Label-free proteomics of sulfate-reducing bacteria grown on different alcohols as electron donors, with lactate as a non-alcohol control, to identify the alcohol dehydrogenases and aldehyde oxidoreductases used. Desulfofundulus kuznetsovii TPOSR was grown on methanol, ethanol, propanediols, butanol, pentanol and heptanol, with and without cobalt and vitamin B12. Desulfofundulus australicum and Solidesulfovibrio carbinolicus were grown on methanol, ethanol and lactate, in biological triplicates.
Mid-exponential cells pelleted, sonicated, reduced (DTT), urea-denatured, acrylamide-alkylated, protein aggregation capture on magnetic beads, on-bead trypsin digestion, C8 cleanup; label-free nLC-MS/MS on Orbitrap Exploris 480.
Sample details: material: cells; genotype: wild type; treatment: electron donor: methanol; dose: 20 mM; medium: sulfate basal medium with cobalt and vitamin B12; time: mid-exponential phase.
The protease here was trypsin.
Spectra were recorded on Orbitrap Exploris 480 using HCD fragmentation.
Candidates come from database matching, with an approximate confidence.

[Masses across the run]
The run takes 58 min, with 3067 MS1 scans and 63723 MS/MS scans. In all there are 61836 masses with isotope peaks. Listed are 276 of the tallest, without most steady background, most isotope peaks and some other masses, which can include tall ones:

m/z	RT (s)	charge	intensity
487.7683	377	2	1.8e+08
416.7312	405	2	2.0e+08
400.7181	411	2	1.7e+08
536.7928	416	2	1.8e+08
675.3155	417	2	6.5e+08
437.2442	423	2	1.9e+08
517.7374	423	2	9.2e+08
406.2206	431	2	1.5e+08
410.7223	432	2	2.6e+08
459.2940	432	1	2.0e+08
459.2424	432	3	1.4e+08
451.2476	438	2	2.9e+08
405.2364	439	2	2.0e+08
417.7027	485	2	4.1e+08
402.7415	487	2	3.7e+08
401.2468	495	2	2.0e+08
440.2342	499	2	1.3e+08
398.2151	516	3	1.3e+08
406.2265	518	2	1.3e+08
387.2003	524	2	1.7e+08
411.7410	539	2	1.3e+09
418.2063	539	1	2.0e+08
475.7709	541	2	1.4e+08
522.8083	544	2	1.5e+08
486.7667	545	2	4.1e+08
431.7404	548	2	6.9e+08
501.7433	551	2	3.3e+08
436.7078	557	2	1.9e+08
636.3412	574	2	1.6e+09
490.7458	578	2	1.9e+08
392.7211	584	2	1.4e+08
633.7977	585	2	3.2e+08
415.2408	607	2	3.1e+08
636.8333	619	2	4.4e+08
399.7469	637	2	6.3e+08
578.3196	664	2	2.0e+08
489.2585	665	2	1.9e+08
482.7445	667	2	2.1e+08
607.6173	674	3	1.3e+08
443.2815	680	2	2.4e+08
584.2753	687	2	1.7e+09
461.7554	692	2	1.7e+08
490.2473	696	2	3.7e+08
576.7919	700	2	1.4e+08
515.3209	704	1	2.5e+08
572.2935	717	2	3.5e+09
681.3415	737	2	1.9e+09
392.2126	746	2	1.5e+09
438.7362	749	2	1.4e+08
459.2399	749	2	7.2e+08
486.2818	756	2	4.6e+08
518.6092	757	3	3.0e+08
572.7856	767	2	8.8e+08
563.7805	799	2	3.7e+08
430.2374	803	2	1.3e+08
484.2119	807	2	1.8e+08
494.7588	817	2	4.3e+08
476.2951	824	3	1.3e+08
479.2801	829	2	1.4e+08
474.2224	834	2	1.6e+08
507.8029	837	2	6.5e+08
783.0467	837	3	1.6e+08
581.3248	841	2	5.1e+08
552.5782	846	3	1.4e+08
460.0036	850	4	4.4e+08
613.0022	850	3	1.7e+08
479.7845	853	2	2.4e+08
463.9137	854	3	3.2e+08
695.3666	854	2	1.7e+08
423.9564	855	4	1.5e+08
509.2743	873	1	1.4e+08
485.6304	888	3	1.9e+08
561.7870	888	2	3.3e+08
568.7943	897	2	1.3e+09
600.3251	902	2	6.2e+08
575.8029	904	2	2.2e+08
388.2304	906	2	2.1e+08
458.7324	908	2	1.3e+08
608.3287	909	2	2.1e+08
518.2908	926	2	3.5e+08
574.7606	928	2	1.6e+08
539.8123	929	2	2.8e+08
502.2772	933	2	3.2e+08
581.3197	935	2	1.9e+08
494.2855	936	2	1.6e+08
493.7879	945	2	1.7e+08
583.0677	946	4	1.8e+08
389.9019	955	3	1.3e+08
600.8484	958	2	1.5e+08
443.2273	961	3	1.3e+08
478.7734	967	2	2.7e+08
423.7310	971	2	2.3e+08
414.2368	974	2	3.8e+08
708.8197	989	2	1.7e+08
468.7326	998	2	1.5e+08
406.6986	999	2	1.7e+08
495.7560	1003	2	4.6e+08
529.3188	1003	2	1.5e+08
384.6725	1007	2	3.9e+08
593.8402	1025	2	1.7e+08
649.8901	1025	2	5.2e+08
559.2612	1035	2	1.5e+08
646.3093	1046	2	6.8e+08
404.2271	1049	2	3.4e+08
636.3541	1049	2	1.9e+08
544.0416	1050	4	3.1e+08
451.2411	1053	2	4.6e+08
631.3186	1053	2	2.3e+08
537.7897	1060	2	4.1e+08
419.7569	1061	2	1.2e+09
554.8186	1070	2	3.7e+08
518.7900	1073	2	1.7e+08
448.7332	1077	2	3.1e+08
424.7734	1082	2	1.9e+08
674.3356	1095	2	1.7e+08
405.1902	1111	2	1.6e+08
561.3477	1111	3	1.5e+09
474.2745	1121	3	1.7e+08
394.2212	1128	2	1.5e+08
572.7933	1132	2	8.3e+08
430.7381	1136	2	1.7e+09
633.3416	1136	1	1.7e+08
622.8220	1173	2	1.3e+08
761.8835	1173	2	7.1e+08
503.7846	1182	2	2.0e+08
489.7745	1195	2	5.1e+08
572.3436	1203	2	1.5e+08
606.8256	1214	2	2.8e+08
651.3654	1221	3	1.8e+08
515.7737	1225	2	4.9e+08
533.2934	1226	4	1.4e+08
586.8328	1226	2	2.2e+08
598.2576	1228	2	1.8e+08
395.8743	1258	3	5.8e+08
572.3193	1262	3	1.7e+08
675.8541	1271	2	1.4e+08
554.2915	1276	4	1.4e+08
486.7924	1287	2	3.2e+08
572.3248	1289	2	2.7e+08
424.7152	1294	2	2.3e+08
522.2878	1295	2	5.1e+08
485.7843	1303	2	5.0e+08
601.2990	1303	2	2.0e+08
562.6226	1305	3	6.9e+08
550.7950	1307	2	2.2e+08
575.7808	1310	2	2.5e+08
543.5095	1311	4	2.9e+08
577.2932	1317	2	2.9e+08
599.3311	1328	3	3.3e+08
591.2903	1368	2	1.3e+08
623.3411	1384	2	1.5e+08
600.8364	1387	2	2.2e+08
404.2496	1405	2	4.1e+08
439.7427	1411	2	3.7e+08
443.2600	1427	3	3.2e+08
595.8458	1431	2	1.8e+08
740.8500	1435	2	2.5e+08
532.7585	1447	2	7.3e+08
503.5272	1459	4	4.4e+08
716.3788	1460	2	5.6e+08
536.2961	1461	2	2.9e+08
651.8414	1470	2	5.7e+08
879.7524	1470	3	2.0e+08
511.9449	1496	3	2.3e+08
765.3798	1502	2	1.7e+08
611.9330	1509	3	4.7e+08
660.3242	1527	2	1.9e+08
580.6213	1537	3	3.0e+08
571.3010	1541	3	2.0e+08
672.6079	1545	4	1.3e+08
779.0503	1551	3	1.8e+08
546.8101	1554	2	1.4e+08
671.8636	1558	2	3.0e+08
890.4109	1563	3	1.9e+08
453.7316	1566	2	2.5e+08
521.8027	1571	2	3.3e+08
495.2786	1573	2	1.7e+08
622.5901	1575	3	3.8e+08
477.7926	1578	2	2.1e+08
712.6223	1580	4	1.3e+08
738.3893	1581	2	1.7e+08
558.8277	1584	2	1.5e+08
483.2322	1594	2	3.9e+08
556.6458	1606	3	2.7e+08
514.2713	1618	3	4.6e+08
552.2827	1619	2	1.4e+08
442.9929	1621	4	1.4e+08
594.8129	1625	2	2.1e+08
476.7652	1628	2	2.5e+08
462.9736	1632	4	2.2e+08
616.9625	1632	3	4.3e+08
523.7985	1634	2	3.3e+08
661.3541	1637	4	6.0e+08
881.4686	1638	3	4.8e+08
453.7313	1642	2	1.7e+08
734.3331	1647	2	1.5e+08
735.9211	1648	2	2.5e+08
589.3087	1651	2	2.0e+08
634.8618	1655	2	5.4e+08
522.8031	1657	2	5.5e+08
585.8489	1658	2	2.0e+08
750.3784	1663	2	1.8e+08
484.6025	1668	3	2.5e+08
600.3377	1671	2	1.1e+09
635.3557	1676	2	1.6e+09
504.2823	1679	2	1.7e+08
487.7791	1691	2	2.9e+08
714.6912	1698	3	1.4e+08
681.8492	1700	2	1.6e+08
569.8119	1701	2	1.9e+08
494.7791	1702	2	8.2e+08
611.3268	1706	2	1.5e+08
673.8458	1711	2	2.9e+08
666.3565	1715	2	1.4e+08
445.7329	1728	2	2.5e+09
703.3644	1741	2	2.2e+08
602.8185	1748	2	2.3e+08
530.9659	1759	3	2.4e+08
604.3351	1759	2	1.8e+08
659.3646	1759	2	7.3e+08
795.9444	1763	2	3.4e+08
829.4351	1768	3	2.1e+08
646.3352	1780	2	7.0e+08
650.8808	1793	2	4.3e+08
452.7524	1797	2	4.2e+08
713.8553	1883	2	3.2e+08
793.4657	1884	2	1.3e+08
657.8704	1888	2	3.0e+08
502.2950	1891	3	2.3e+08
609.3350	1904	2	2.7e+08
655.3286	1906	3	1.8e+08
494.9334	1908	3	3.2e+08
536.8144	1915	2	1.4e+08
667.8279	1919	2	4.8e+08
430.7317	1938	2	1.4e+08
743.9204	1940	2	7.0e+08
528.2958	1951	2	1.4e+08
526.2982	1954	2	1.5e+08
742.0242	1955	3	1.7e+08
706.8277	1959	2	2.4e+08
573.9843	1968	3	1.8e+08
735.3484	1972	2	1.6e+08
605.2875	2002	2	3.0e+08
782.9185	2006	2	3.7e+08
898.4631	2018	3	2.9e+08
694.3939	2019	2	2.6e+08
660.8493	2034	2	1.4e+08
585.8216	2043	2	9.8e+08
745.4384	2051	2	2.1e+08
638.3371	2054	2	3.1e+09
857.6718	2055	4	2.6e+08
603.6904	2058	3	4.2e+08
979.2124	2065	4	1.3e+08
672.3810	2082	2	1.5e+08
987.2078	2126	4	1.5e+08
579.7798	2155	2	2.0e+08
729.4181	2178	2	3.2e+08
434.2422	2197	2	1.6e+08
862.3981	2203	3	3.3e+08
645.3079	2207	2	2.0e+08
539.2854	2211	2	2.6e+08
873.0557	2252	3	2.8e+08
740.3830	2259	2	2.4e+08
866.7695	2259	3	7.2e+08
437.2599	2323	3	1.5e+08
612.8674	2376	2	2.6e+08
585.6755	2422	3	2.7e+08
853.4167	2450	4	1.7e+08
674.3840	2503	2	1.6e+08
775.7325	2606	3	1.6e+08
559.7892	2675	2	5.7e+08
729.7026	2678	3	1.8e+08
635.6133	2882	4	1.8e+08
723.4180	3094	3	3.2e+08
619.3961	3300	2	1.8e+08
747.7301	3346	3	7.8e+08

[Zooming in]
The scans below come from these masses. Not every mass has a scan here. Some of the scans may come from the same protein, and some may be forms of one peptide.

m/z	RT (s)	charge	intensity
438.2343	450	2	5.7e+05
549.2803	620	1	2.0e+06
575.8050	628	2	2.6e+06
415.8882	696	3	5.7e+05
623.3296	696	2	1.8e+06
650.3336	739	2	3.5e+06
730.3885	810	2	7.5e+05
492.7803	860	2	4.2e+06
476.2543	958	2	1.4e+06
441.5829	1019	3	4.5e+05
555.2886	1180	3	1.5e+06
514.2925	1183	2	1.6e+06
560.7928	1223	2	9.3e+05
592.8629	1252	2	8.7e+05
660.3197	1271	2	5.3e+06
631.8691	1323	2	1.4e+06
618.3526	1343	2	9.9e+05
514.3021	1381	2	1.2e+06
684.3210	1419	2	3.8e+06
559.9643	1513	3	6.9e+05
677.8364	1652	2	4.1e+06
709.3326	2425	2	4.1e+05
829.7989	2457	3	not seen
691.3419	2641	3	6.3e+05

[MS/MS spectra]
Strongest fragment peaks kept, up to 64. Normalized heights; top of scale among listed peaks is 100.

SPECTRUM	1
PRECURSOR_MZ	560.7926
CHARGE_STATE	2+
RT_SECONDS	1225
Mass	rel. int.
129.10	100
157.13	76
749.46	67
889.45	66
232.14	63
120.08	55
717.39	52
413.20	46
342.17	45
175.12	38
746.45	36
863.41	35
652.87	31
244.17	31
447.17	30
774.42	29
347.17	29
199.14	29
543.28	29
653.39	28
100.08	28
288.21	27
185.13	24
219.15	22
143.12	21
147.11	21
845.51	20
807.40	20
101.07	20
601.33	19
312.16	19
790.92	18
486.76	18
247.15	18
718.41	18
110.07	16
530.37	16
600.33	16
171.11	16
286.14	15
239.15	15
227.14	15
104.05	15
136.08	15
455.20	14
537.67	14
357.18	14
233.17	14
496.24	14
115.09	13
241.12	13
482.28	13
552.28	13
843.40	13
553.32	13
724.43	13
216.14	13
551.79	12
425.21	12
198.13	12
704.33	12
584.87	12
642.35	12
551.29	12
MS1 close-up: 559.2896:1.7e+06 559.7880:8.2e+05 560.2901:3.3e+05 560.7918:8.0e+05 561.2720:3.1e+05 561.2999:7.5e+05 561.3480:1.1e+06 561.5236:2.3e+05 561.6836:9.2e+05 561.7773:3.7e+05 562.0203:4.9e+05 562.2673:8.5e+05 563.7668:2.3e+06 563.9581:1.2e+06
Suggested sequence: LFRIEDDGR
Estimated confidence: 55%
Not ruled out: none of these (45%)
Protein: Glycoside hydrolase family 42 N-terminal domain-containing protein (C3Y92_14535, A0A4P6HNX7, Solidesulfovibrio carbinolicus), if the peptide is right
Ions assigned:
  175.12 y1
  232.14 y2
  347.17 y3
  704.33 y6
  774.42 b6
  889.45 b7
  843.40 y7-NH3
  233.17 a2
  551.79 p-H2O 2+
  552.28 p-NH3 2+
  120.08 F immonium

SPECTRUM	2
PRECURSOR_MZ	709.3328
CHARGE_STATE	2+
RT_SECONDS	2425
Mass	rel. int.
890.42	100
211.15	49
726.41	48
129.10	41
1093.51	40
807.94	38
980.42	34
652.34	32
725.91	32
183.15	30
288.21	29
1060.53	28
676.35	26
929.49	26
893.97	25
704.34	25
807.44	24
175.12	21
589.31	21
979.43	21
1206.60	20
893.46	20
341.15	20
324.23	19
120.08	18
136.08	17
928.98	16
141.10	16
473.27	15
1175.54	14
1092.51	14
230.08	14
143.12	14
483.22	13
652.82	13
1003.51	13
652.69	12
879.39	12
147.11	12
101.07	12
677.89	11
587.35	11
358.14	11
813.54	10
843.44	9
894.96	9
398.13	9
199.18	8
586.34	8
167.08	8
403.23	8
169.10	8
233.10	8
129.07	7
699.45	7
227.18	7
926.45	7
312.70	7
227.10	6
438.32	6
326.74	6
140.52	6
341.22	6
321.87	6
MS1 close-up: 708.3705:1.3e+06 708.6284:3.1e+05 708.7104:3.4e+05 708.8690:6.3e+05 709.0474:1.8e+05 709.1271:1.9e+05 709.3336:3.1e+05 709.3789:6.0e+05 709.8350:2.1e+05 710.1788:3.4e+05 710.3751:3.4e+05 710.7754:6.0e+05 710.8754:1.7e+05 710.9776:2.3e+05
Suggested sequence: GANDGIWDWDLR
Estimated confidence: 99%
Not ruled out: none close
Protein: histidine kinase (C3Y92_05120, A0A4P6HJ94, Solidesulfovibrio carbinolicus)
Ions assigned:
  175.12 y1
  288.21 y2
  403.23 y3
  589.31 y4
  704.34 y5
  890.42 y6
  1003.51 y7
  1060.53 y8
  129.07 b2
  358.14 b4
  398.13 b5-NH3
  101.07 a2

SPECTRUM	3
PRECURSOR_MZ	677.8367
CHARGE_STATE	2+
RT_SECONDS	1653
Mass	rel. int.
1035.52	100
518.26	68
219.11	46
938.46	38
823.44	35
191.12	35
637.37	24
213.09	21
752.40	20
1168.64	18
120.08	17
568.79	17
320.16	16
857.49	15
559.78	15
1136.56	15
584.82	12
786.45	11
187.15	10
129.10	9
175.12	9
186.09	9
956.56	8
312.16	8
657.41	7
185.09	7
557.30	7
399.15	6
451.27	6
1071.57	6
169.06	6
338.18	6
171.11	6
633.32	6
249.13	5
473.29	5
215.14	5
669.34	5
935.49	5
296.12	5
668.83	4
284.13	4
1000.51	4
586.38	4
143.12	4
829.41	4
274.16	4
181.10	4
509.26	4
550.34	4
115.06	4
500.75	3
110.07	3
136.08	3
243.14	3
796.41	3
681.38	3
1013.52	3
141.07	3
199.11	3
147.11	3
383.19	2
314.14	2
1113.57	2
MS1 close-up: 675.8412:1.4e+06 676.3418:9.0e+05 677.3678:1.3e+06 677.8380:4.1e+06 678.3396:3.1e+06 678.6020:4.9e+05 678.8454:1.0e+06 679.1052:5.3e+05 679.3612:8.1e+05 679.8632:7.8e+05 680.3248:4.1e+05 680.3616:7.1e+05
Suggested sequence: AFTPDADSVIYR
Estimated confidence: 99%
Not ruled out: none close
Protein: ABC transporter ATP-binding protein (C3Y92_18655, A0A4P6HSN8, Solidesulfovibrio carbinolicus)
Ions assigned:
  175.12 y1
  338.18 y2
  451.27 y3
  550.34 y4
  637.37 y5
  752.40 y6
  823.44 y7
  938.46 y8
  1035.52 y9
  518.26 y9 2+
  1136.56 y10
  568.79 y10 2+
  219.11 b2
  320.16 b3
  509.26 y9-H2O 2+
  559.78 y10-H2O 2+
  633.32 y11-H2O 2+
  191.12 a2
  668.83 p-H2O 2+
  171.11 internal-TP-CO
  181.10 internal-TP-H2O
  185.09 internal-PD-CO
  199.11 internal-TP
  213.09 internal-PD
  249.13 internal-FT
  284.13 internal-PDA
  296.12 internal-TPD-H2O
  314.14 internal-TPD
  399.15 internal-PDAD
  120.08 F immonium
  136.08 Y immonium
  669.34 p-H2O 2+ isotope
Probable second peptide in the scan: GQPDVAEALQVAR, charge 2, m/z 677.36; its peaks: b2 186.09, y4 473.29, y5 586.38, y6 657.41, y7 786.45, y8 857.49, y11 1168.64

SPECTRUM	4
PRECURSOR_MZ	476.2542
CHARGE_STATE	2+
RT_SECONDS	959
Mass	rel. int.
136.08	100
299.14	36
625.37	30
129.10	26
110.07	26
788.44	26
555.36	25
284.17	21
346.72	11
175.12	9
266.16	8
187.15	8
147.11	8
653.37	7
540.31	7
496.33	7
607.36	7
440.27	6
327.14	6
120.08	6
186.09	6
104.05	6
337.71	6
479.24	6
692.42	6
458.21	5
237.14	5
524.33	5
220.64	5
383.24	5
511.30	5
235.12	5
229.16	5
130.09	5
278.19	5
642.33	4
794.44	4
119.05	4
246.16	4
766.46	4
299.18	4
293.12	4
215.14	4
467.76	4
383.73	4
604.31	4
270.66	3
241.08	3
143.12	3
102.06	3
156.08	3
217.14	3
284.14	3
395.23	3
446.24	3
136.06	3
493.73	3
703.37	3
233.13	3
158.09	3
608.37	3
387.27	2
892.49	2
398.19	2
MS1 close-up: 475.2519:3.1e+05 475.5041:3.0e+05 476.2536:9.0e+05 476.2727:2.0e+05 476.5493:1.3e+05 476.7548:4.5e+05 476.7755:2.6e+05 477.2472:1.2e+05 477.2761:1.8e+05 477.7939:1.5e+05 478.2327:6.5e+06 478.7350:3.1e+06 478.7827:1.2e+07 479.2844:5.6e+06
Suggested sequence: YYELVHK
Estimated confidence: 99%
Not ruled out: none close
Protein: Glycoside hydrolase family 42 N-terminal domain-containing protein (C3Y92_14535, A0A4P6HNX7, Solidesulfovibrio carbinolicus)
Ions assigned:
  147.11 y1
  284.17 y2
  383.24 y3
  496.33 y4
  625.37 y5
  788.44 y6
  327.14 b2
  129.10 y1-H2O
  130.09 y1-NH3
  266.16 y2-H2O
  607.36 y5-H2O
  299.14 a2
  237.14 internal-VH
  293.12 internal-YE
  102.06 E immonium
  110.07 H immonium
  136.08 Y immonium
Probable second peptide in the scan: ANLEHVLR, charge 2, m/z 476.27; its peaks: y1 175.12, b2 186.09, y3 387.27, y4 524.33, y5 653.37, y6 766.46

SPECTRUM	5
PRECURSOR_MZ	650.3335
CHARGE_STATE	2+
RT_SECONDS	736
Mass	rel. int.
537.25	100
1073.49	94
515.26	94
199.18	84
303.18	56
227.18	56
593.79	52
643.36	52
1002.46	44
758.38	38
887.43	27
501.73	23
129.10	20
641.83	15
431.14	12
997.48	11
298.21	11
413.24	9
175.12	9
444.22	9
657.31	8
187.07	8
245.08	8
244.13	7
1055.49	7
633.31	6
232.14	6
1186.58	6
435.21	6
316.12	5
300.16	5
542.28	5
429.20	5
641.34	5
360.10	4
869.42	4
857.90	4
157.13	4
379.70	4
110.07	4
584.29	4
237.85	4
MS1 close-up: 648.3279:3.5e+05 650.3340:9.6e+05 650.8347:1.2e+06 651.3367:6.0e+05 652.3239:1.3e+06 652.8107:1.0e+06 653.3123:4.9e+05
Suggested sequence: LLADEDKPDAGR
Estimated confidence: 99%
Not ruled out: none close
Protein: ABC transporter ATP-binding protein (C3Y92_18655, A0A4P6HSN8, Solidesulfovibrio carbinolicus)
Ions assigned:
  175.12 y1
  232.14 y2
  303.18 y3
  515.26 y5
  643.36 y6
  758.38 y7
  379.70 y7 2+
  887.43 y8
  444.22 y8 2+
  1002.46 y9
  501.73 y9 2+
  1073.49 y10
  537.25 y10 2+
  1186.58 y11
  593.79 y11 2+
  227.18 b2
  298.21 b3
  413.24 b4
  542.28 b5
  657.31 b6
  997.48 b9
  869.42 y8-H2O
  435.21 y8-H2O 2+
  1055.49 y10-H2O
  199.18 a2
  187.07 internal-AD
  244.13 internal-DK
  245.08 internal-DE
  300.16 internal-LAD
  316.12 internal-ADE
  360.10 internal-DED
  429.20 internal-LADE
  431.14 internal-ADED

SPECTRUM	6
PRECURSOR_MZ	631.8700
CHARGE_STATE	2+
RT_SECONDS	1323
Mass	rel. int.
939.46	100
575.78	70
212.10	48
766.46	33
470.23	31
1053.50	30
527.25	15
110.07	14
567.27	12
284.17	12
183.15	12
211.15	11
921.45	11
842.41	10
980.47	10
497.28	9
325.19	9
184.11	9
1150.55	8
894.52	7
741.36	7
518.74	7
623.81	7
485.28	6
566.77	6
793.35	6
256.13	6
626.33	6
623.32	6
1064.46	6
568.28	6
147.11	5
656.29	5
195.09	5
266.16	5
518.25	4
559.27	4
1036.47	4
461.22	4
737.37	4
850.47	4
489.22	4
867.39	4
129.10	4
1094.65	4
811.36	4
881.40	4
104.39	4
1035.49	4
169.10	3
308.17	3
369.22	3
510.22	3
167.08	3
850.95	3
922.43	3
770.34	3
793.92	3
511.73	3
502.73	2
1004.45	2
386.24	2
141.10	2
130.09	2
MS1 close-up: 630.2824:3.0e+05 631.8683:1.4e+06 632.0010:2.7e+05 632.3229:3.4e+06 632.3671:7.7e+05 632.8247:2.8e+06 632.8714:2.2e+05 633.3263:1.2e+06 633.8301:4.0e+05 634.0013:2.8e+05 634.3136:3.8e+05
Suggested sequence: PASLQPAIPVNR
Estimated confidence: 35%
Not ruled out: none of these (65%)
Protein: histidine kinase (C3Y92_05120, A0A4P6HJ94, Solidesulfovibrio carbinolicus), if the peptide is right
Ions assigned:
  485.28 y4
  766.46 y7
  894.52 y8
  1094.65 y10
  169.10 b2
  256.13 b3
  369.22 b4
  497.28 b5
  141.10 a2

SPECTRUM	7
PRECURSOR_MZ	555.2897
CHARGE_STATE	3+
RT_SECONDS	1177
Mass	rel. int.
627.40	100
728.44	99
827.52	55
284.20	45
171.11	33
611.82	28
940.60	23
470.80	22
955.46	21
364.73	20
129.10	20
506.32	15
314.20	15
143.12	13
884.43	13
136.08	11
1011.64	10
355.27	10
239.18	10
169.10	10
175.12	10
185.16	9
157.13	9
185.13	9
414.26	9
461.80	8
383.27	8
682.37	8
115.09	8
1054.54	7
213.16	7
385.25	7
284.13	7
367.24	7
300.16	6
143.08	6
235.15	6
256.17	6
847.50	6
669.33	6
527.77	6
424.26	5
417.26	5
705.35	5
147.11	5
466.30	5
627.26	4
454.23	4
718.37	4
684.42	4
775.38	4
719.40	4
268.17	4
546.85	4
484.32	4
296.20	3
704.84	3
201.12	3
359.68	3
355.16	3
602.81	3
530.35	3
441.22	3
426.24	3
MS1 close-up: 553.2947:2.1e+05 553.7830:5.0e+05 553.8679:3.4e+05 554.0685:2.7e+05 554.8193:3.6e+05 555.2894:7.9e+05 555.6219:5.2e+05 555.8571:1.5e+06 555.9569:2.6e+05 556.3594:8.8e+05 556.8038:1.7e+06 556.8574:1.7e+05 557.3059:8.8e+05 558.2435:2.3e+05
Suggested sequence: AALADPAVASDGHELAR
Estimated confidence: 99%
Not ruled out: none close
Protein: ABC transporter ATP-binding protein (C3Y92_18655, A0A4P6HSN8, Solidesulfovibrio carbinolicus)
Ions assigned:
  175.12 y1
  682.37 y6
  884.43 y8
  955.46 y9
  1054.54 y10
  527.77 y10 2+
  611.82 y12 2+
  669.33 y13 2+
  143.08 b2
  256.17 b3
  602.81 y12-H2O 2+
  115.09 a2
Probable second peptide in the scan: VALVTPLGGKR, charge 2, m/z 555.86; its peaks: b2 171.11, b3 284.20, b4 383.27, y4 417.26, b5 484.32, y5 530.35, y6 627.40, y7 728.44, y8 827.52, y9 940.60, y10 1011.64

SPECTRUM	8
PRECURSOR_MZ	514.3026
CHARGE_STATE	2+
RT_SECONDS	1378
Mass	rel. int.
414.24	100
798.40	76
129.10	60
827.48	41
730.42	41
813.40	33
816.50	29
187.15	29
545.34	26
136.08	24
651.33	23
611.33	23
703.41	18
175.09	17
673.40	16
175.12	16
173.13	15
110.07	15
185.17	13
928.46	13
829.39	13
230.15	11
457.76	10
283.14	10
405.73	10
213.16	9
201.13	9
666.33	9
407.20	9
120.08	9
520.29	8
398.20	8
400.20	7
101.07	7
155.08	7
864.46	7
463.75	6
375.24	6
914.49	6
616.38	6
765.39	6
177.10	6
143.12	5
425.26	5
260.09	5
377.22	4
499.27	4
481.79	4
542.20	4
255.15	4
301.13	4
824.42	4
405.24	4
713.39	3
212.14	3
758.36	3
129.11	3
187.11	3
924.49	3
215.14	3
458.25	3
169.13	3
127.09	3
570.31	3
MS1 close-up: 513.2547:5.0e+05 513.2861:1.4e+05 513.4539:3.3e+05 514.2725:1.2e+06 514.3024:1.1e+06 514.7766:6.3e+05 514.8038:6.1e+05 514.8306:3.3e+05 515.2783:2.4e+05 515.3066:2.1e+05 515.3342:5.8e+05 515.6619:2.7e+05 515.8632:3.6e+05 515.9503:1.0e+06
Suggested sequence: LSPGQGLSLR
Estimated confidence: 99%
Not ruled out: none close
Protein: Glycoside hydrolase family 42 N-terminal domain-containing protein (C3Y92_14535, A0A4P6HNX7, Solidesulfovibrio carbinolicus)
Ions assigned:
  175.12 y1
  375.24 y3
  545.34 y5
  673.40 y6
  730.42 y7
  827.48 y8
  414.24 y8 2+
  457.76 y9 2+
  201.13 b2
  405.24 y8-H2O 2+
  405.73 y8-NH3 2+
  173.13 a2
  283.14 internal-PGQ
  101.07 Q immonium
  129.11 R immonium

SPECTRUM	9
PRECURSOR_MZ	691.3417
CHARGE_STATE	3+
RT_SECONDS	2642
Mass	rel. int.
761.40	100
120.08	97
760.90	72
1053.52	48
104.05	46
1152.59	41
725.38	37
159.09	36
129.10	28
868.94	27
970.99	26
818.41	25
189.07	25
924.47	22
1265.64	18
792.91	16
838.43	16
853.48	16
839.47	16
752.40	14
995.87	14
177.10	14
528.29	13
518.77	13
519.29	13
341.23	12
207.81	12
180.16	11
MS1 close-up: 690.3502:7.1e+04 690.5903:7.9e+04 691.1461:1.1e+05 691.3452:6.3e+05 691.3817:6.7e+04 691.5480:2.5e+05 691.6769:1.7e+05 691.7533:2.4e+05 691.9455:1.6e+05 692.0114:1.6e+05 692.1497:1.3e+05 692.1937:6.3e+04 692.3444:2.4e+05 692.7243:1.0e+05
Suggested sequence: MGFTDPSALVESFSGGWRK
Estimated confidence: 99%
Not ruled out: none close
Protein: ABC transporter ATP-binding protein (C3Y92_18655, A0A4P6HSN8, Solidesulfovibrio carbinolicus)
Ions assigned:
  924.47 y8
  1053.52 y9
  1152.59 y10
  760.90 y14 2+
  818.41 y15 2+
  868.94 y16 2+
  970.99 y18 2+
  189.07 b2
  129.10 y1-H2O
  752.40 y14-NH3 2+
  104.05 M immonium
  120.08 F immonium
  159.09 W immonium
  761.40 y14 2+ isotope

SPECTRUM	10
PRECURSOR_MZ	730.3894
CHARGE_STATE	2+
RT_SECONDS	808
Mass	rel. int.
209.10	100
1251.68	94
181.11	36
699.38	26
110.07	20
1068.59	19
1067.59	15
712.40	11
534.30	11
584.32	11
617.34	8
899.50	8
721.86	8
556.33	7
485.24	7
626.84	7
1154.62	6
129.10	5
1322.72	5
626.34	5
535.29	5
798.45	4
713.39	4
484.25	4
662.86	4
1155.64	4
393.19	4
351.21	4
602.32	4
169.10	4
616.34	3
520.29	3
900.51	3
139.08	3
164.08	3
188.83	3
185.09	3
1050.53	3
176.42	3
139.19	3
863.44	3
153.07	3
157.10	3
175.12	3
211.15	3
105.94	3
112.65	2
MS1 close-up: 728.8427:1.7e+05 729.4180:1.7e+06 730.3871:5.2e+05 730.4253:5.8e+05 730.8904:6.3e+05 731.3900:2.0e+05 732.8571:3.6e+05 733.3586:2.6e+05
Suggested sequence: HAPSPATVPVEQAR
Estimated confidence: 99%
Not ruled out: none close
Protein: Uncharacterized protein (C3Y92_11780, A0A4P6HQB6, Solidesulfovibrio carbinolicus)
Ions assigned:
  175.12 y1
  602.32 y5
  699.38 y6
  798.45 y7
  899.50 y8
  1067.59 y10
  534.30 y10 2+
  1154.62 y11
  1251.68 y12
  626.34 y12 2+
  1322.72 y13
  209.10 b2
  393.19 b4
  485.24 y4-H2O
  584.32 y5-H2O
  617.34 y12-H2O 2+
  181.11 a2
  721.86 p-NH3 2+
  157.10 internal-PS-CO
  169.10 internal-AP
  185.09 internal-PS
  110.07 H immonium
  626.84 y12 2+ isotope
  1068.59 y10 isotope

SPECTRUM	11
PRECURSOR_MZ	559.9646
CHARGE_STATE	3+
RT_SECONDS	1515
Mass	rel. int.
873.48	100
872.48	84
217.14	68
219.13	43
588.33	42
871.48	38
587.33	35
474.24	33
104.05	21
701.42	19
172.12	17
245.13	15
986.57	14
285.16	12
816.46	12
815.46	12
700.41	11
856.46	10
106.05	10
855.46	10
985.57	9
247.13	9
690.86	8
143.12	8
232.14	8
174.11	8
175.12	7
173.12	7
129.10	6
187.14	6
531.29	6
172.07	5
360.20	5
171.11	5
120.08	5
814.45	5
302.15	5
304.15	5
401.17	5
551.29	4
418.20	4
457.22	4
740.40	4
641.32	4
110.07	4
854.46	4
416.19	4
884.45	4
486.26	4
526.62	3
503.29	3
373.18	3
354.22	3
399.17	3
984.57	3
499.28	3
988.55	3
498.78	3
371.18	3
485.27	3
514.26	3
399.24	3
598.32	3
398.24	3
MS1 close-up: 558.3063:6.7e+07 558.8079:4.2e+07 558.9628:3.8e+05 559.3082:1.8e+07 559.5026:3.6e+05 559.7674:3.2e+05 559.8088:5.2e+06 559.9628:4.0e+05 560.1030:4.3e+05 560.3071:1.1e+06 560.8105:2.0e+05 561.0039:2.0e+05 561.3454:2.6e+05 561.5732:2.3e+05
Suggested sequence: TPVVALTAHAFEEHR
Estimated confidence: 60%
Not ruled out: none of these (40%)
Protein: histidine kinase (C3Y92_05120, A0A4P6HJ94, Solidesulfovibrio carbinolicus), if the peptide is right
Ions assigned:
  175.12 y1
  641.32 y11 2+
  690.86 y12 2+
  872.48 b9-H2O
  171.11 a2
  110.07 H immonium
  120.08 F immonium

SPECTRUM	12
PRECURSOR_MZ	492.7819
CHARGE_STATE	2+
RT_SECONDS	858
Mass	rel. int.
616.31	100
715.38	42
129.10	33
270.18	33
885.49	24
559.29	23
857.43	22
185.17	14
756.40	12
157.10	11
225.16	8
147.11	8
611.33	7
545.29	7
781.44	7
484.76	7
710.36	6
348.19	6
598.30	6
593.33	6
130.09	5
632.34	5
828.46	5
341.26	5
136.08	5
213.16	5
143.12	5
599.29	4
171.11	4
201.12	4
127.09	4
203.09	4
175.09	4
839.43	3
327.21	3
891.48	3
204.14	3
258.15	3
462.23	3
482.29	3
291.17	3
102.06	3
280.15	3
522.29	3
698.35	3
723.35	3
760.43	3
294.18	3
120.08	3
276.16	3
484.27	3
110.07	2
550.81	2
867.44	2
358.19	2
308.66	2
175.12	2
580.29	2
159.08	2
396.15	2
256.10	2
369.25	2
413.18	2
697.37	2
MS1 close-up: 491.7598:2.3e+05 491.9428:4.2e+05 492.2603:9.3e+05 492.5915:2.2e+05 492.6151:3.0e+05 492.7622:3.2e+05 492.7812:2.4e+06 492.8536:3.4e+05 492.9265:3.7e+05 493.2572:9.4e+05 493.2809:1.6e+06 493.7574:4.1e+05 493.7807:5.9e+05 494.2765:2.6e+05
Suggested sequence: VGLVGPNGSGK
Estimated confidence: 99%
Not ruled out: none close
Protein: ABC transporter ATP-binding protein (C3Y92_18655, A0A4P6HSN8, Solidesulfovibrio carbinolicus)
Ions assigned:
  147.11 y1
  204.14 y2
  291.17 y3
  348.19 y4
  462.23 y5
  559.29 y6
  280.15 y6 2+
  616.31 y7
  308.66 y7 2+
  715.38 y8
  358.19 y8 2+
  828.46 y9
  885.49 y10
  157.10 b2
  270.18 b3
  369.25 b4
  130.09 y1-NH3
  598.30 y7-H2O
  599.29 y7-NH3
  697.37 y8-H2O
  698.35 y8-NH3
  129.10 a2
  341.26 a4
  484.27 p-NH3 2+
  143.12 internal-GL-CO
  171.11 internal-GL
  185.17 internal-LV-CO
  213.16 internal-LV
  327.21 internal-GLVG
  413.18 internal-PNGSG

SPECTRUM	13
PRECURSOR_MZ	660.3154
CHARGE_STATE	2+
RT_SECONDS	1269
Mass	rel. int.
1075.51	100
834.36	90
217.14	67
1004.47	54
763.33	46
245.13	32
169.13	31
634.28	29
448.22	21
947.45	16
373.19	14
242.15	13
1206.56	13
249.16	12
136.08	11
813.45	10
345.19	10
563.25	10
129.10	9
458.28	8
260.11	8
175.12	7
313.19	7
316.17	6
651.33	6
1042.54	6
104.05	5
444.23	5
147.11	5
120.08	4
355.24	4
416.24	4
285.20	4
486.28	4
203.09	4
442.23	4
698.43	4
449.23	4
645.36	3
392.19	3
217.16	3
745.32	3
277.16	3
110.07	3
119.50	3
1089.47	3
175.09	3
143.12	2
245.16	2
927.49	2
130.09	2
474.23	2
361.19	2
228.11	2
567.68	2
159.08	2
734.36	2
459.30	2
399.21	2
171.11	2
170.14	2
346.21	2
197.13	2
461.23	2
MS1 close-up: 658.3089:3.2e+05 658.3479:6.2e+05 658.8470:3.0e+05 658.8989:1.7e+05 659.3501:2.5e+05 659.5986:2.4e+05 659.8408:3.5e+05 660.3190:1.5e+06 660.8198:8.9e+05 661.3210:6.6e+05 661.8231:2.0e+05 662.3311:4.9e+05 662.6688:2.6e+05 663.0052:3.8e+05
Suggested sequence: IMAGLAEADSGER
Estimated confidence: 90%
Not ruled out: none close
Protein: ABC transporter ATP-binding protein (C3Y92_18655, A0A4P6HSN8, Solidesulfovibrio carbinolicus)
Ions assigned:
  175.12 y1
  361.19 y3
  448.22 y4
  563.25 y5
  634.28 y6
  763.33 y7
  834.36 y8
  947.45 y9
  474.23 y9 2+
  1004.47 y10
  1075.51 y11
  1206.56 y12
  245.13 b2
  316.17 b3
  373.19 b4
  486.28 b5
  217.14 a2
  345.19 a4
  458.28 a5
  143.12 internal-GL-CO
  171.11 internal-GL
  175.09 internal-MA-CO
  203.09 internal-MA
  242.15 internal-AGL
  260.11 internal-MAG
  104.05 M immonium

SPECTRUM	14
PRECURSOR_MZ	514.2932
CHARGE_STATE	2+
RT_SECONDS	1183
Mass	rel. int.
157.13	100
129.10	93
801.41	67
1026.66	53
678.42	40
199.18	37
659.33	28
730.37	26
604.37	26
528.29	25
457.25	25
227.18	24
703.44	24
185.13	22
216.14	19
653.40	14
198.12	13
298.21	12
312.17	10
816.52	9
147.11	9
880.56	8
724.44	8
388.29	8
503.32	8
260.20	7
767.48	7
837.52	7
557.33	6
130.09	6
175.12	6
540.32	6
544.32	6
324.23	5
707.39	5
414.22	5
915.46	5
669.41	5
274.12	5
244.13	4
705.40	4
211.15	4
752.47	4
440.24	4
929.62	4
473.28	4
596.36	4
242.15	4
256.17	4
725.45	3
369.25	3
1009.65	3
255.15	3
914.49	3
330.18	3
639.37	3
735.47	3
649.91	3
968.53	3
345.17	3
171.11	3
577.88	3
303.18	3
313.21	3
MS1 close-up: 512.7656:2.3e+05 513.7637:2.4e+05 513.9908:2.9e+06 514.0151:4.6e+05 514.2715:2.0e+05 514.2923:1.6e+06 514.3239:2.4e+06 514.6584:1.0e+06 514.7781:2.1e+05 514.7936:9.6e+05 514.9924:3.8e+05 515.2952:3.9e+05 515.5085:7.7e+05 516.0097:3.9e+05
Suggested sequence: LLAAMAPANR
Estimated confidence: 99%
Not ruled out: none close
Protein: Glycoside hydrolase family 42 N-terminal domain-containing protein (C3Y92_14535, A0A4P6HNX7, Solidesulfovibrio carbinolicus)
Ions assigned:
  175.12 y1
  457.25 y4
  528.29 y5
  659.33 y6
  730.37 y7
  801.41 y8
  914.49 y9
  227.18 b2
  298.21 b3
  369.25 b4
  199.18 a2
  256.17 internal-LAA
  274.12 internal-AAM

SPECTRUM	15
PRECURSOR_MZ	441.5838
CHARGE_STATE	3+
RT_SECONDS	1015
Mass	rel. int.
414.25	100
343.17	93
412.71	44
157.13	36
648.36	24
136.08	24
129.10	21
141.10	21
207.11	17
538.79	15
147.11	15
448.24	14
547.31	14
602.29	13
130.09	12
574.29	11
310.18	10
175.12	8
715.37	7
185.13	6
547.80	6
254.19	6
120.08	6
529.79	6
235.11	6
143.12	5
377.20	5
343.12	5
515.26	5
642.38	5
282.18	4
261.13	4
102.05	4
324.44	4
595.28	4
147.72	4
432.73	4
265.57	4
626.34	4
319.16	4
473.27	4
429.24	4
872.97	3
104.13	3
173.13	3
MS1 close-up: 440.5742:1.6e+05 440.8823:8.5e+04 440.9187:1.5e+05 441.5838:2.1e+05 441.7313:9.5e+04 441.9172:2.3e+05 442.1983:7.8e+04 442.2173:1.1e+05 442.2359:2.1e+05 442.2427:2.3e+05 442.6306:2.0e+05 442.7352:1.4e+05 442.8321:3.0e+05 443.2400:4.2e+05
Suggested sequence: none found

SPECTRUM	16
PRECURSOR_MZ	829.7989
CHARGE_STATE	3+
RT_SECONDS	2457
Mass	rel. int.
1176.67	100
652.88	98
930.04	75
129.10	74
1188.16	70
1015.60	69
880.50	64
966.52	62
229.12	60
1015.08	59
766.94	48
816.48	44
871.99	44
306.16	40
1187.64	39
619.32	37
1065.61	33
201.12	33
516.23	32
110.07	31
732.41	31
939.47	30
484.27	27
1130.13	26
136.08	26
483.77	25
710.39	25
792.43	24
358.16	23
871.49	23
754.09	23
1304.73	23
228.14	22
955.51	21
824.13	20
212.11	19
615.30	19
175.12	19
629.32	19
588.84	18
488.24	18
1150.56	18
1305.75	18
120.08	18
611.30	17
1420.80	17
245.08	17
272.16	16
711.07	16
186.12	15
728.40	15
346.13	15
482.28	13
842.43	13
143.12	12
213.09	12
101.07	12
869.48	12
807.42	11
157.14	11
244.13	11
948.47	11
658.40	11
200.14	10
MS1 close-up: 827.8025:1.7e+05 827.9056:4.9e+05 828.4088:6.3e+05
Suggested sequence: IDETGLVQVLDKPLPHIALEMR
Estimated confidence: 99%
Not ruled out: none close
Protein: Glycoside hydrolase family 42 N-terminal domain-containing protein (C3Y92_14535, A0A4P6HNX7, Solidesulfovibrio carbinolicus)
Ions assigned:
  175.12 y1
  306.16 y2
  619.32 y5
  732.41 y6
  869.48 y7
  966.52 y8
  483.77 y8 2+
  1176.67 y10
  588.84 y10 2+
  1304.73 y11
  652.88 y11 2+
  710.39 y12 2+
  766.94 y13 2+
  816.48 y14 2+
  880.50 y15 2+
  930.04 y16 2+
  1015.08 y18 2+
  1065.61 y19 2+
  1130.13 y20 2+
  1187.64 y21 2+
  229.12 b2
  358.16 b3
  516.23 b5
  629.32 b6
  728.40 b7
  955.51 b9
  871.49 y15-H2O 2+
  871.99 y15-NH3 2+
  611.30 b6-H2O
  201.12 a2
  488.24 a5
  824.13 p-NH3 3+
  200.14 internal-VQ-CO
  228.14 internal-VQ
  244.13 internal-DK
  245.08 internal-DE
  272.16 internal-TGL
  346.13 internal-DET
  101.07 Q immonium
  110.07 H immonium
  484.27 y8 2+ isotope

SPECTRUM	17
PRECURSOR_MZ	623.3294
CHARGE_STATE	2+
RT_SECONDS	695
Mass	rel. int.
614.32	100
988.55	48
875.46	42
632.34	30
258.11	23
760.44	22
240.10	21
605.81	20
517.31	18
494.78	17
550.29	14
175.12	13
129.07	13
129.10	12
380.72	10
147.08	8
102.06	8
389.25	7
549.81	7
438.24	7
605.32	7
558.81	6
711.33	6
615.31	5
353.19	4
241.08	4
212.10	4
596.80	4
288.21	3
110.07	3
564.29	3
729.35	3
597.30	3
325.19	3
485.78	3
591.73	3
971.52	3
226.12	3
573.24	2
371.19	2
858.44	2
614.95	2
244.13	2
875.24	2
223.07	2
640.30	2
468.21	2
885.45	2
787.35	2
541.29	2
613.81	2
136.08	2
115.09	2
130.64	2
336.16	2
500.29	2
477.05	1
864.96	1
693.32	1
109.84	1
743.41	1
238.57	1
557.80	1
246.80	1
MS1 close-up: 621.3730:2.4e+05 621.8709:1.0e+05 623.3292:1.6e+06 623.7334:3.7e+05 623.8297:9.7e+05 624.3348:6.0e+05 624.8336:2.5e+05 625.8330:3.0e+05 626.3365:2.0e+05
Suggested sequence: EQLDKDQTLR
Estimated confidence: 99%
Not ruled out: none close
Protein: ABC transporter ATP-binding protein (C3Y92_18655, A0A4P6HSN8, Solidesulfovibrio carbinolicus)
Ions assigned:
  175.12 y1
  288.21 y2
  389.25 y3
  517.31 y4
  632.34 y5
  760.44 y6
  380.72 y6 2+
  875.46 y7
  438.24 y7 2+
  988.55 y8
  494.78 y8 2+
  558.81 y9 2+
  258.11 b2
  371.19 b3
  614.32 b5
  729.35 b6
  500.29 y4-NH3
  615.31 y5-NH3
  743.41 y6-NH3
  858.44 y7-NH3
  971.52 y8-NH3
  485.78 y8-H2O 2+
  549.81 y9-H2O 2+
  550.29 y9-NH3 2+
  240.10 b2-H2O
  241.08 b2-NH3
  353.19 b3-H2O
  468.21 b4-H2O
  597.30 b5-NH3
  711.33 b6-H2O
  102.06 a1
  244.13 internal-DK

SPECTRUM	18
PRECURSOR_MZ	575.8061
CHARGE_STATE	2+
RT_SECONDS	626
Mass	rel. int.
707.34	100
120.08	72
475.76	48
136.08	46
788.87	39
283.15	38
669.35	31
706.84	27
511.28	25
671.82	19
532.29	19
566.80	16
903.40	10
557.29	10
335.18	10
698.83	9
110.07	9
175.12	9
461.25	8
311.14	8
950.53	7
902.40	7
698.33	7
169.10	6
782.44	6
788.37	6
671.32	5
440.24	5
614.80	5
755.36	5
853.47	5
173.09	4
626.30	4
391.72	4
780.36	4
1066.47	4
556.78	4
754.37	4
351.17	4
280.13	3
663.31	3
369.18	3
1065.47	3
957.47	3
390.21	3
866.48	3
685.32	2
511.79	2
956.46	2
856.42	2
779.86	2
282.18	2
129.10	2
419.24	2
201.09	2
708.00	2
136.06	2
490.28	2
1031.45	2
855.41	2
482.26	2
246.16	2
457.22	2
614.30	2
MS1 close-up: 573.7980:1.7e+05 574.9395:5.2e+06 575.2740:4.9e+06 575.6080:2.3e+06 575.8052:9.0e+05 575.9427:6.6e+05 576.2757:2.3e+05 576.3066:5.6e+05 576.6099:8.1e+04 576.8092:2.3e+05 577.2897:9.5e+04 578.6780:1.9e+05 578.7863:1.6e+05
Suggested sequence: EAPAIHAASAGR
Estimated confidence: 99%
Not ruled out: none close
Protein: Glycoside hydrolase family 42 N-terminal domain-containing protein (C3Y92_14535, A0A4P6HNX7, Solidesulfovibrio carbinolicus)
Ions assigned:
  175.12 y1
  390.21 y4
  461.25 y5
  532.29 y6
  669.35 y7
  335.18 y7 2+
  782.44 y8
  391.72 y8 2+
  853.47 y9
  950.53 y10
  475.76 y10 2+
  511.28 y11 2+
  201.09 b2
  369.18 b4
  482.26 b5
  280.13 b3-H2O
  351.17 b4-H2O
  173.09 a2
  566.80 p-H2O 2+
  282.18 internal-PAI
  419.24 internal-PAIH
  490.28 internal-PAIHA
  110.07 H immonium
Probable second peptide in the scan: FYANDRTTGADAGHAR, charge 3, m/z 574.94; its peaks: y2 246.16, b2 311.14, y4 440.24, y6 626.30, y8 754.37, y9 855.41, y10 956.46

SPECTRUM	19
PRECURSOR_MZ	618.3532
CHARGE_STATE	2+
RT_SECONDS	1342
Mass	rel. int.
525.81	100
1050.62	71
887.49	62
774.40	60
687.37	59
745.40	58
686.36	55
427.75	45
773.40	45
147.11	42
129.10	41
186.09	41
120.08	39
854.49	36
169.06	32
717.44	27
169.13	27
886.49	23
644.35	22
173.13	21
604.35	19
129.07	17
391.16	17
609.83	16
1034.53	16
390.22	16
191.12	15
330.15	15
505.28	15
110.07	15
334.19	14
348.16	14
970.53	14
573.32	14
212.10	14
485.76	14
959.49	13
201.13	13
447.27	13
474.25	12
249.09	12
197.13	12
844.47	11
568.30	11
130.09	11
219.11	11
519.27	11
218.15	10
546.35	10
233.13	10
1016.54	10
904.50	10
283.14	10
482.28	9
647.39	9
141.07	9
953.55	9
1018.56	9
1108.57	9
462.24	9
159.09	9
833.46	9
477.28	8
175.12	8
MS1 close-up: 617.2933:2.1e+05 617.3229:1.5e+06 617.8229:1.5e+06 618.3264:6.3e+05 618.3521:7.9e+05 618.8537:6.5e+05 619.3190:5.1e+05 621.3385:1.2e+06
Suggested sequence: GQPVHLVTWAK
Estimated confidence: 99%
Not ruled out: none close
Protein: ABC transporter ATP-binding protein (C3Y92_18655, A0A4P6HSN8, Solidesulfovibrio carbinolicus)
Ions assigned:
  147.11 y1
  218.15 y2
  505.28 y4
  604.35 y5
  717.44 y6
  854.49 y7
  427.75 y7 2+
  953.55 y8
  477.28 y8 2+
  1050.62 y9
  525.81 y9 2+
  186.09 b2
  283.14 b3
  519.27 b5
  1018.56 b9
  129.10 y1-H2O
  130.09 y1-NH3
  201.13 y2-NH3
  169.06 b2-NH3
  609.83 p-NH3 2+
  334.19 internal-PVH
  447.27 internal-PVHL
  546.35 internal-PVHLV
  647.39 internal-PVHLVT
  110.07 H immonium
  159.09 W immonium
Probable second peptide in the scan: AGFDVTAVQNGR, charge 2, m/z 617.82; its peaks: b2 129.07, y1 175.12, b4 391.16, y4 474.25, y6 644.35, y7 745.40, y8 844.47, y9 959.49

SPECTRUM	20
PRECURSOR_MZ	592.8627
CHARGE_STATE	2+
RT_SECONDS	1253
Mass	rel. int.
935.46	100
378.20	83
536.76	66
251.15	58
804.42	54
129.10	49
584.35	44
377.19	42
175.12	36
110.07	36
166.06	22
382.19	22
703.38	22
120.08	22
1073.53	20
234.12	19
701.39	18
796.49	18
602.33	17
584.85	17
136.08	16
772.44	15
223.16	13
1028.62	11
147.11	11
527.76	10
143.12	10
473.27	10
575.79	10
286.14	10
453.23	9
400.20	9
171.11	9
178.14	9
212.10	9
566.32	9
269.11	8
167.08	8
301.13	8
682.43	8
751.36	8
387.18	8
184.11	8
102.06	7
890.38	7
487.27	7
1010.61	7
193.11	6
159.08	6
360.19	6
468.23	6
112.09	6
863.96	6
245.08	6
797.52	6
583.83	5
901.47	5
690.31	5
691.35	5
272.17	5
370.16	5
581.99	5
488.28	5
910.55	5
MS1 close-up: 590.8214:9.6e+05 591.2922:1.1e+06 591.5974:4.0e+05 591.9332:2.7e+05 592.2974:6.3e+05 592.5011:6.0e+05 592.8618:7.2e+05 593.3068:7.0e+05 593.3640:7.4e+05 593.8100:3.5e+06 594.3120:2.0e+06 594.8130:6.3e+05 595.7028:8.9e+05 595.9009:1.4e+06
Suggested sequence: RLLVAENLTR
Estimated confidence: 90%
Not ruled out: none close
Protein: ABC transporter ATP-binding protein (C3Y92_18655, A0A4P6HSN8, Solidesulfovibrio carbinolicus)
Ions assigned:
  175.12 y1
  703.38 y6
  1028.62 y9
  682.43 b6
  1010.61 b9
  584.35 p-NH3 2+
  102.06 E immonium
  112.09 R-NH3 immonium
Probable second peptide in the scan: LHMTHIMFR, charge 2, m/z 593.31; its peaks: b2 251.15, b3 382.19, y3 453.23, y4 566.32, y7 935.46

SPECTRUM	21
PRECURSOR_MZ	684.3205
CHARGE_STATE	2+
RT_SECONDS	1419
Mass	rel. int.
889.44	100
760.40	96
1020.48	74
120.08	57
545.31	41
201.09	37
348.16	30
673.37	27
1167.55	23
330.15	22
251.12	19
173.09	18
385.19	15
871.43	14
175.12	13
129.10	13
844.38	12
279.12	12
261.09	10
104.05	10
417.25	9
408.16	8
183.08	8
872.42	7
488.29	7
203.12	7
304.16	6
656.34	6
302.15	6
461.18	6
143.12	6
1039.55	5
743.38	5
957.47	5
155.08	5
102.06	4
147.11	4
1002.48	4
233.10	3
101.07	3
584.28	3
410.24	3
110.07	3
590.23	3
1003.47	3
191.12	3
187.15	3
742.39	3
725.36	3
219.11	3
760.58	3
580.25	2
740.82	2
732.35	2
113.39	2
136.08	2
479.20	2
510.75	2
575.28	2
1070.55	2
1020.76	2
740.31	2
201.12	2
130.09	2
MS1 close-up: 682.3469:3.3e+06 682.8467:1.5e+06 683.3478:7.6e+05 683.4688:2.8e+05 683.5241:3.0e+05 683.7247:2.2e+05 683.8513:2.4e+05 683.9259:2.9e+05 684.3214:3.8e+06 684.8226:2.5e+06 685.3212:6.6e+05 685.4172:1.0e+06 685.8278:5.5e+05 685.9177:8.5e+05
Suggested sequence: EAFMESQGALER
Estimated confidence: 99%
Not ruled out: none close
Protein: ABC transporter ATP-binding protein (C3Y92_18655, A0A4P6HSN8, Solidesulfovibrio carbinolicus)
Ions assigned:
  175.12 y1
  304.16 y2
  417.25 y3
  488.29 y4
  545.31 y5
  673.37 y6
  760.40 y7
  889.44 y8
  1020.48 y9
  510.75 y9 2+
  1167.55 y10
  584.28 y10 2+
  201.09 b2
  348.16 b3
  479.20 b4
  656.34 y6-NH3
  742.39 y7-H2O
  743.38 y7-NH3
  871.43 y8-H2O
  872.42 y8-NH3
  1002.48 y9-H2O
  1003.47 y9-NH3
  575.28 y10-H2O 2+
  183.08 b2-H2O
  330.15 b3-H2O
  461.18 b4-H2O
  590.23 b5-H2O
  102.06 a1
  173.09 a2
  191.12 internal-AF-CO
  219.11 internal-AF
  233.10 internal-ME-CO
  251.12 internal-FM-CO
  261.09 internal-ME
  279.12 internal-FM
  408.16 internal-FME
  101.07 Q immonium
  104.05 M immonium
  120.08 F immonium

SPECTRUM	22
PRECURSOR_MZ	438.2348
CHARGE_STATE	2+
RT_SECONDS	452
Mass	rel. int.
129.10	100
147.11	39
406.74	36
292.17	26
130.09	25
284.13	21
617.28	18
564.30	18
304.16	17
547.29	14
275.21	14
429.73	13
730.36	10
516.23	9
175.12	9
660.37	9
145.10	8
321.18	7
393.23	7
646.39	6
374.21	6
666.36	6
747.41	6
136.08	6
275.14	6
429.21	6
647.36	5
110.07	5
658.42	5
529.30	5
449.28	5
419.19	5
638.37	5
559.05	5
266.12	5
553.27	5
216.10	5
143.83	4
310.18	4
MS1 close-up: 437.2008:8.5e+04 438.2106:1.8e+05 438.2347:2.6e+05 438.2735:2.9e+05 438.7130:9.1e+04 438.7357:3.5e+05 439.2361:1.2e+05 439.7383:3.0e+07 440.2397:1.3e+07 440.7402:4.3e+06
Suggested sequence: GASLKDER
Estimated confidence: 99%
Not ruled out: none close
Protein: histidine kinase (C3Y92_05120, A0A4P6HJ94, Solidesulfovibrio carbinolicus)
Ions assigned:
  175.12 y1
  304.16 y2
  419.19 y3
  547.29 y4
  660.37 y5
  747.41 y6
  374.21 y6 2+
  216.10 b3
  429.73 p-NH3 2+

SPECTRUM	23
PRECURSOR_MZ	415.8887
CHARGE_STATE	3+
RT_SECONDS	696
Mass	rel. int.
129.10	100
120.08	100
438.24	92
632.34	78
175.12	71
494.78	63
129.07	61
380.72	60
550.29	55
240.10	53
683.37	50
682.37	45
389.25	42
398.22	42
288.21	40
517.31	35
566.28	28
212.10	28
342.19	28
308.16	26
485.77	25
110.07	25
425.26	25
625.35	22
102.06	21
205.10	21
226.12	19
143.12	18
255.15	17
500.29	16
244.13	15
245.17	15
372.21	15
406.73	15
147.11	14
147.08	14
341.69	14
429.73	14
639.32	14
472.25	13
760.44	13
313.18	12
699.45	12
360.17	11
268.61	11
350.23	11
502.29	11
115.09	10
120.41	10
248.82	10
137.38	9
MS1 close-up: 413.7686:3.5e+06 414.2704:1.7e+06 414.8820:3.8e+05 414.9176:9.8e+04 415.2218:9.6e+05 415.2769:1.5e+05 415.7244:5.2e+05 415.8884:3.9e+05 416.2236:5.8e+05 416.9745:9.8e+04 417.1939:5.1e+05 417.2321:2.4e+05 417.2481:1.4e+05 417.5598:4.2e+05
The same neutral mass as scan 17, at another charge and at about the same time. Recurring here: scan 17's y2, y3, y4, y5, y6, y6 2+, y7 2+ and y8 2+.
Suggested sequence: EQLDKDQTLR
Estimated confidence: 99%
Not ruled out: none close
Protein: ABC transporter ATP-binding protein (C3Y92_18655, A0A4P6HSN8, Solidesulfovibrio carbinolicus)
Ions assigned:
  175.12 y1
  288.21 y2
  389.25 y3
  517.31 y4
  632.34 y5
  760.44 y6
  380.72 y6 2+
  438.24 y7 2+
  494.78 y8 2+
  500.29 y4-NH3
  308.16 y5-NH3 2+
  372.21 y6-NH3 2+
  429.73 y7-NH3 2+
  485.77 y8-H2O 2+
  550.29 y9-NH3 2+
  240.10 b2-H2O
  102.06 a1
  244.13 internal-DK
  472.25 internal-LDKD

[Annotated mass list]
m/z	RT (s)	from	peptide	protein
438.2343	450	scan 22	GASLKDER	histidine kinase (A0A4P6HJ94)
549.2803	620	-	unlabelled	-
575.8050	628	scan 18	EAPAIHAASAGR	Glycoside hydrolase family 42 N-terminal domain-containing protein (A0A4P6HNX7)
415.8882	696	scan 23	EQLDKDQTLR	ABC transporter ATP-binding protein (A0A4P6HSN8)
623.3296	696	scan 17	EQLDKDQTLR	ABC transporter ATP-binding protein (A0A4P6HSN8)
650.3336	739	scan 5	LLADEDKPDAGR	ABC transporter ATP-binding protein (A0A4P6HSN8)
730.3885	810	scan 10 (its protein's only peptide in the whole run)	HAPSPATVPVEQAR	Uncharacterized protein (A0A4P6HQB6) (rests on one peptide)
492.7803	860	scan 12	VGLVGPNGSGK	ABC transporter ATP-binding protein (A0A4P6HSN8)
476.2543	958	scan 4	YYELVHK	Glycoside hydrolase family 42 N-terminal domain-containing protein (A0A4P6HNX7)
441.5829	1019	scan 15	unlabelled	-
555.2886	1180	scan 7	AALADPAVASDGHELAR	ABC transporter ATP-binding protein (A0A4P6HSN8)
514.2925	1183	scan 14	LLAAMAPANR	Glycoside hydrolase family 42 N-terminal domain-containing protein (A0A4P6HNX7)
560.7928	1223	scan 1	LFRIEDDGR (uncertain)	Glycoside hydrolase family 42 N-terminal domain-containing protein (A0A4P6HNX7), if the peptide is right
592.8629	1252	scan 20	RLLVAENLTR	ABC transporter ATP-binding protein (A0A4P6HSN8)
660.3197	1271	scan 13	IMAGLAEADSGER	ABC transporter ATP-binding protein (A0A4P6HSN8)
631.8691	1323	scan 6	PASLQPAIPVNR (only a guess)	histidine kinase (A0A4P6HJ94), if the peptide is right
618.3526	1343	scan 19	GQPVHLVTWAK	ABC transporter ATP-binding protein (A0A4P6HSN8)
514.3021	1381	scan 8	LSPGQGLSLR	Glycoside hydrolase family 42 N-terminal domain-containing protein (A0A4P6HNX7)
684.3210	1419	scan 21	EAFMESQGALER	ABC transporter ATP-binding protein (A0A4P6HSN8)
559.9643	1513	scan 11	TPVVALTAHAFEEHR (uncertain)	histidine kinase (A0A4P6HJ94), if the peptide is right
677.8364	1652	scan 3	AFTPDADSVIYR	ABC transporter ATP-binding protein (A0A4P6HSN8)
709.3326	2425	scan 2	GANDGIWDWDLR	histidine kinase (A0A4P6HJ94)
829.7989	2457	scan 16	IDETGLVQVLDKPLPHIALEMR	Glycoside hydrolase family 42 N-terminal domain-containing protein (A0A4P6HNX7)
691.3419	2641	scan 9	MGFTDPSALVESFSGGWRK	ABC transporter ATP-binding protein (A0A4P6HSN8)

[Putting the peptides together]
- Scans 2 and 22: 2 peptides of histidine kinase (C3Y92_05120, A0A4P6HJ94, Solidesulfovibrio carbinolicus). These scans cover residues 464-475 and 550-557 of its 1091 residues. Scans 6 and 11 may belong here too.
- Scans 3, 5, 7, 9, 12, 13, 17, 19, 20, 21 and 23: 10 peptides of ABC transporter ATP-binding protein (C3Y92_18655, A0A4P6HSN8, Solidesulfovibrio carbinolicus). These scans cover residues 34-44, 50-62, 115-133, 219-230, 294-303, 340-351, 368-377, 379-401 and 564-580 of its 607 residues.
- Scans 4, 8, 14, 16 and 18: 5 peptides of Glycoside hydrolase family 42 N-terminal domain-containing protein (C3Y92_14535, A0A4P6HNX7, Solidesulfovibrio carbinolicus). These scans cover residues 251-257, 406-427, 563-584 and 595-604 of its 641 residues. Scan 1 may belong here too.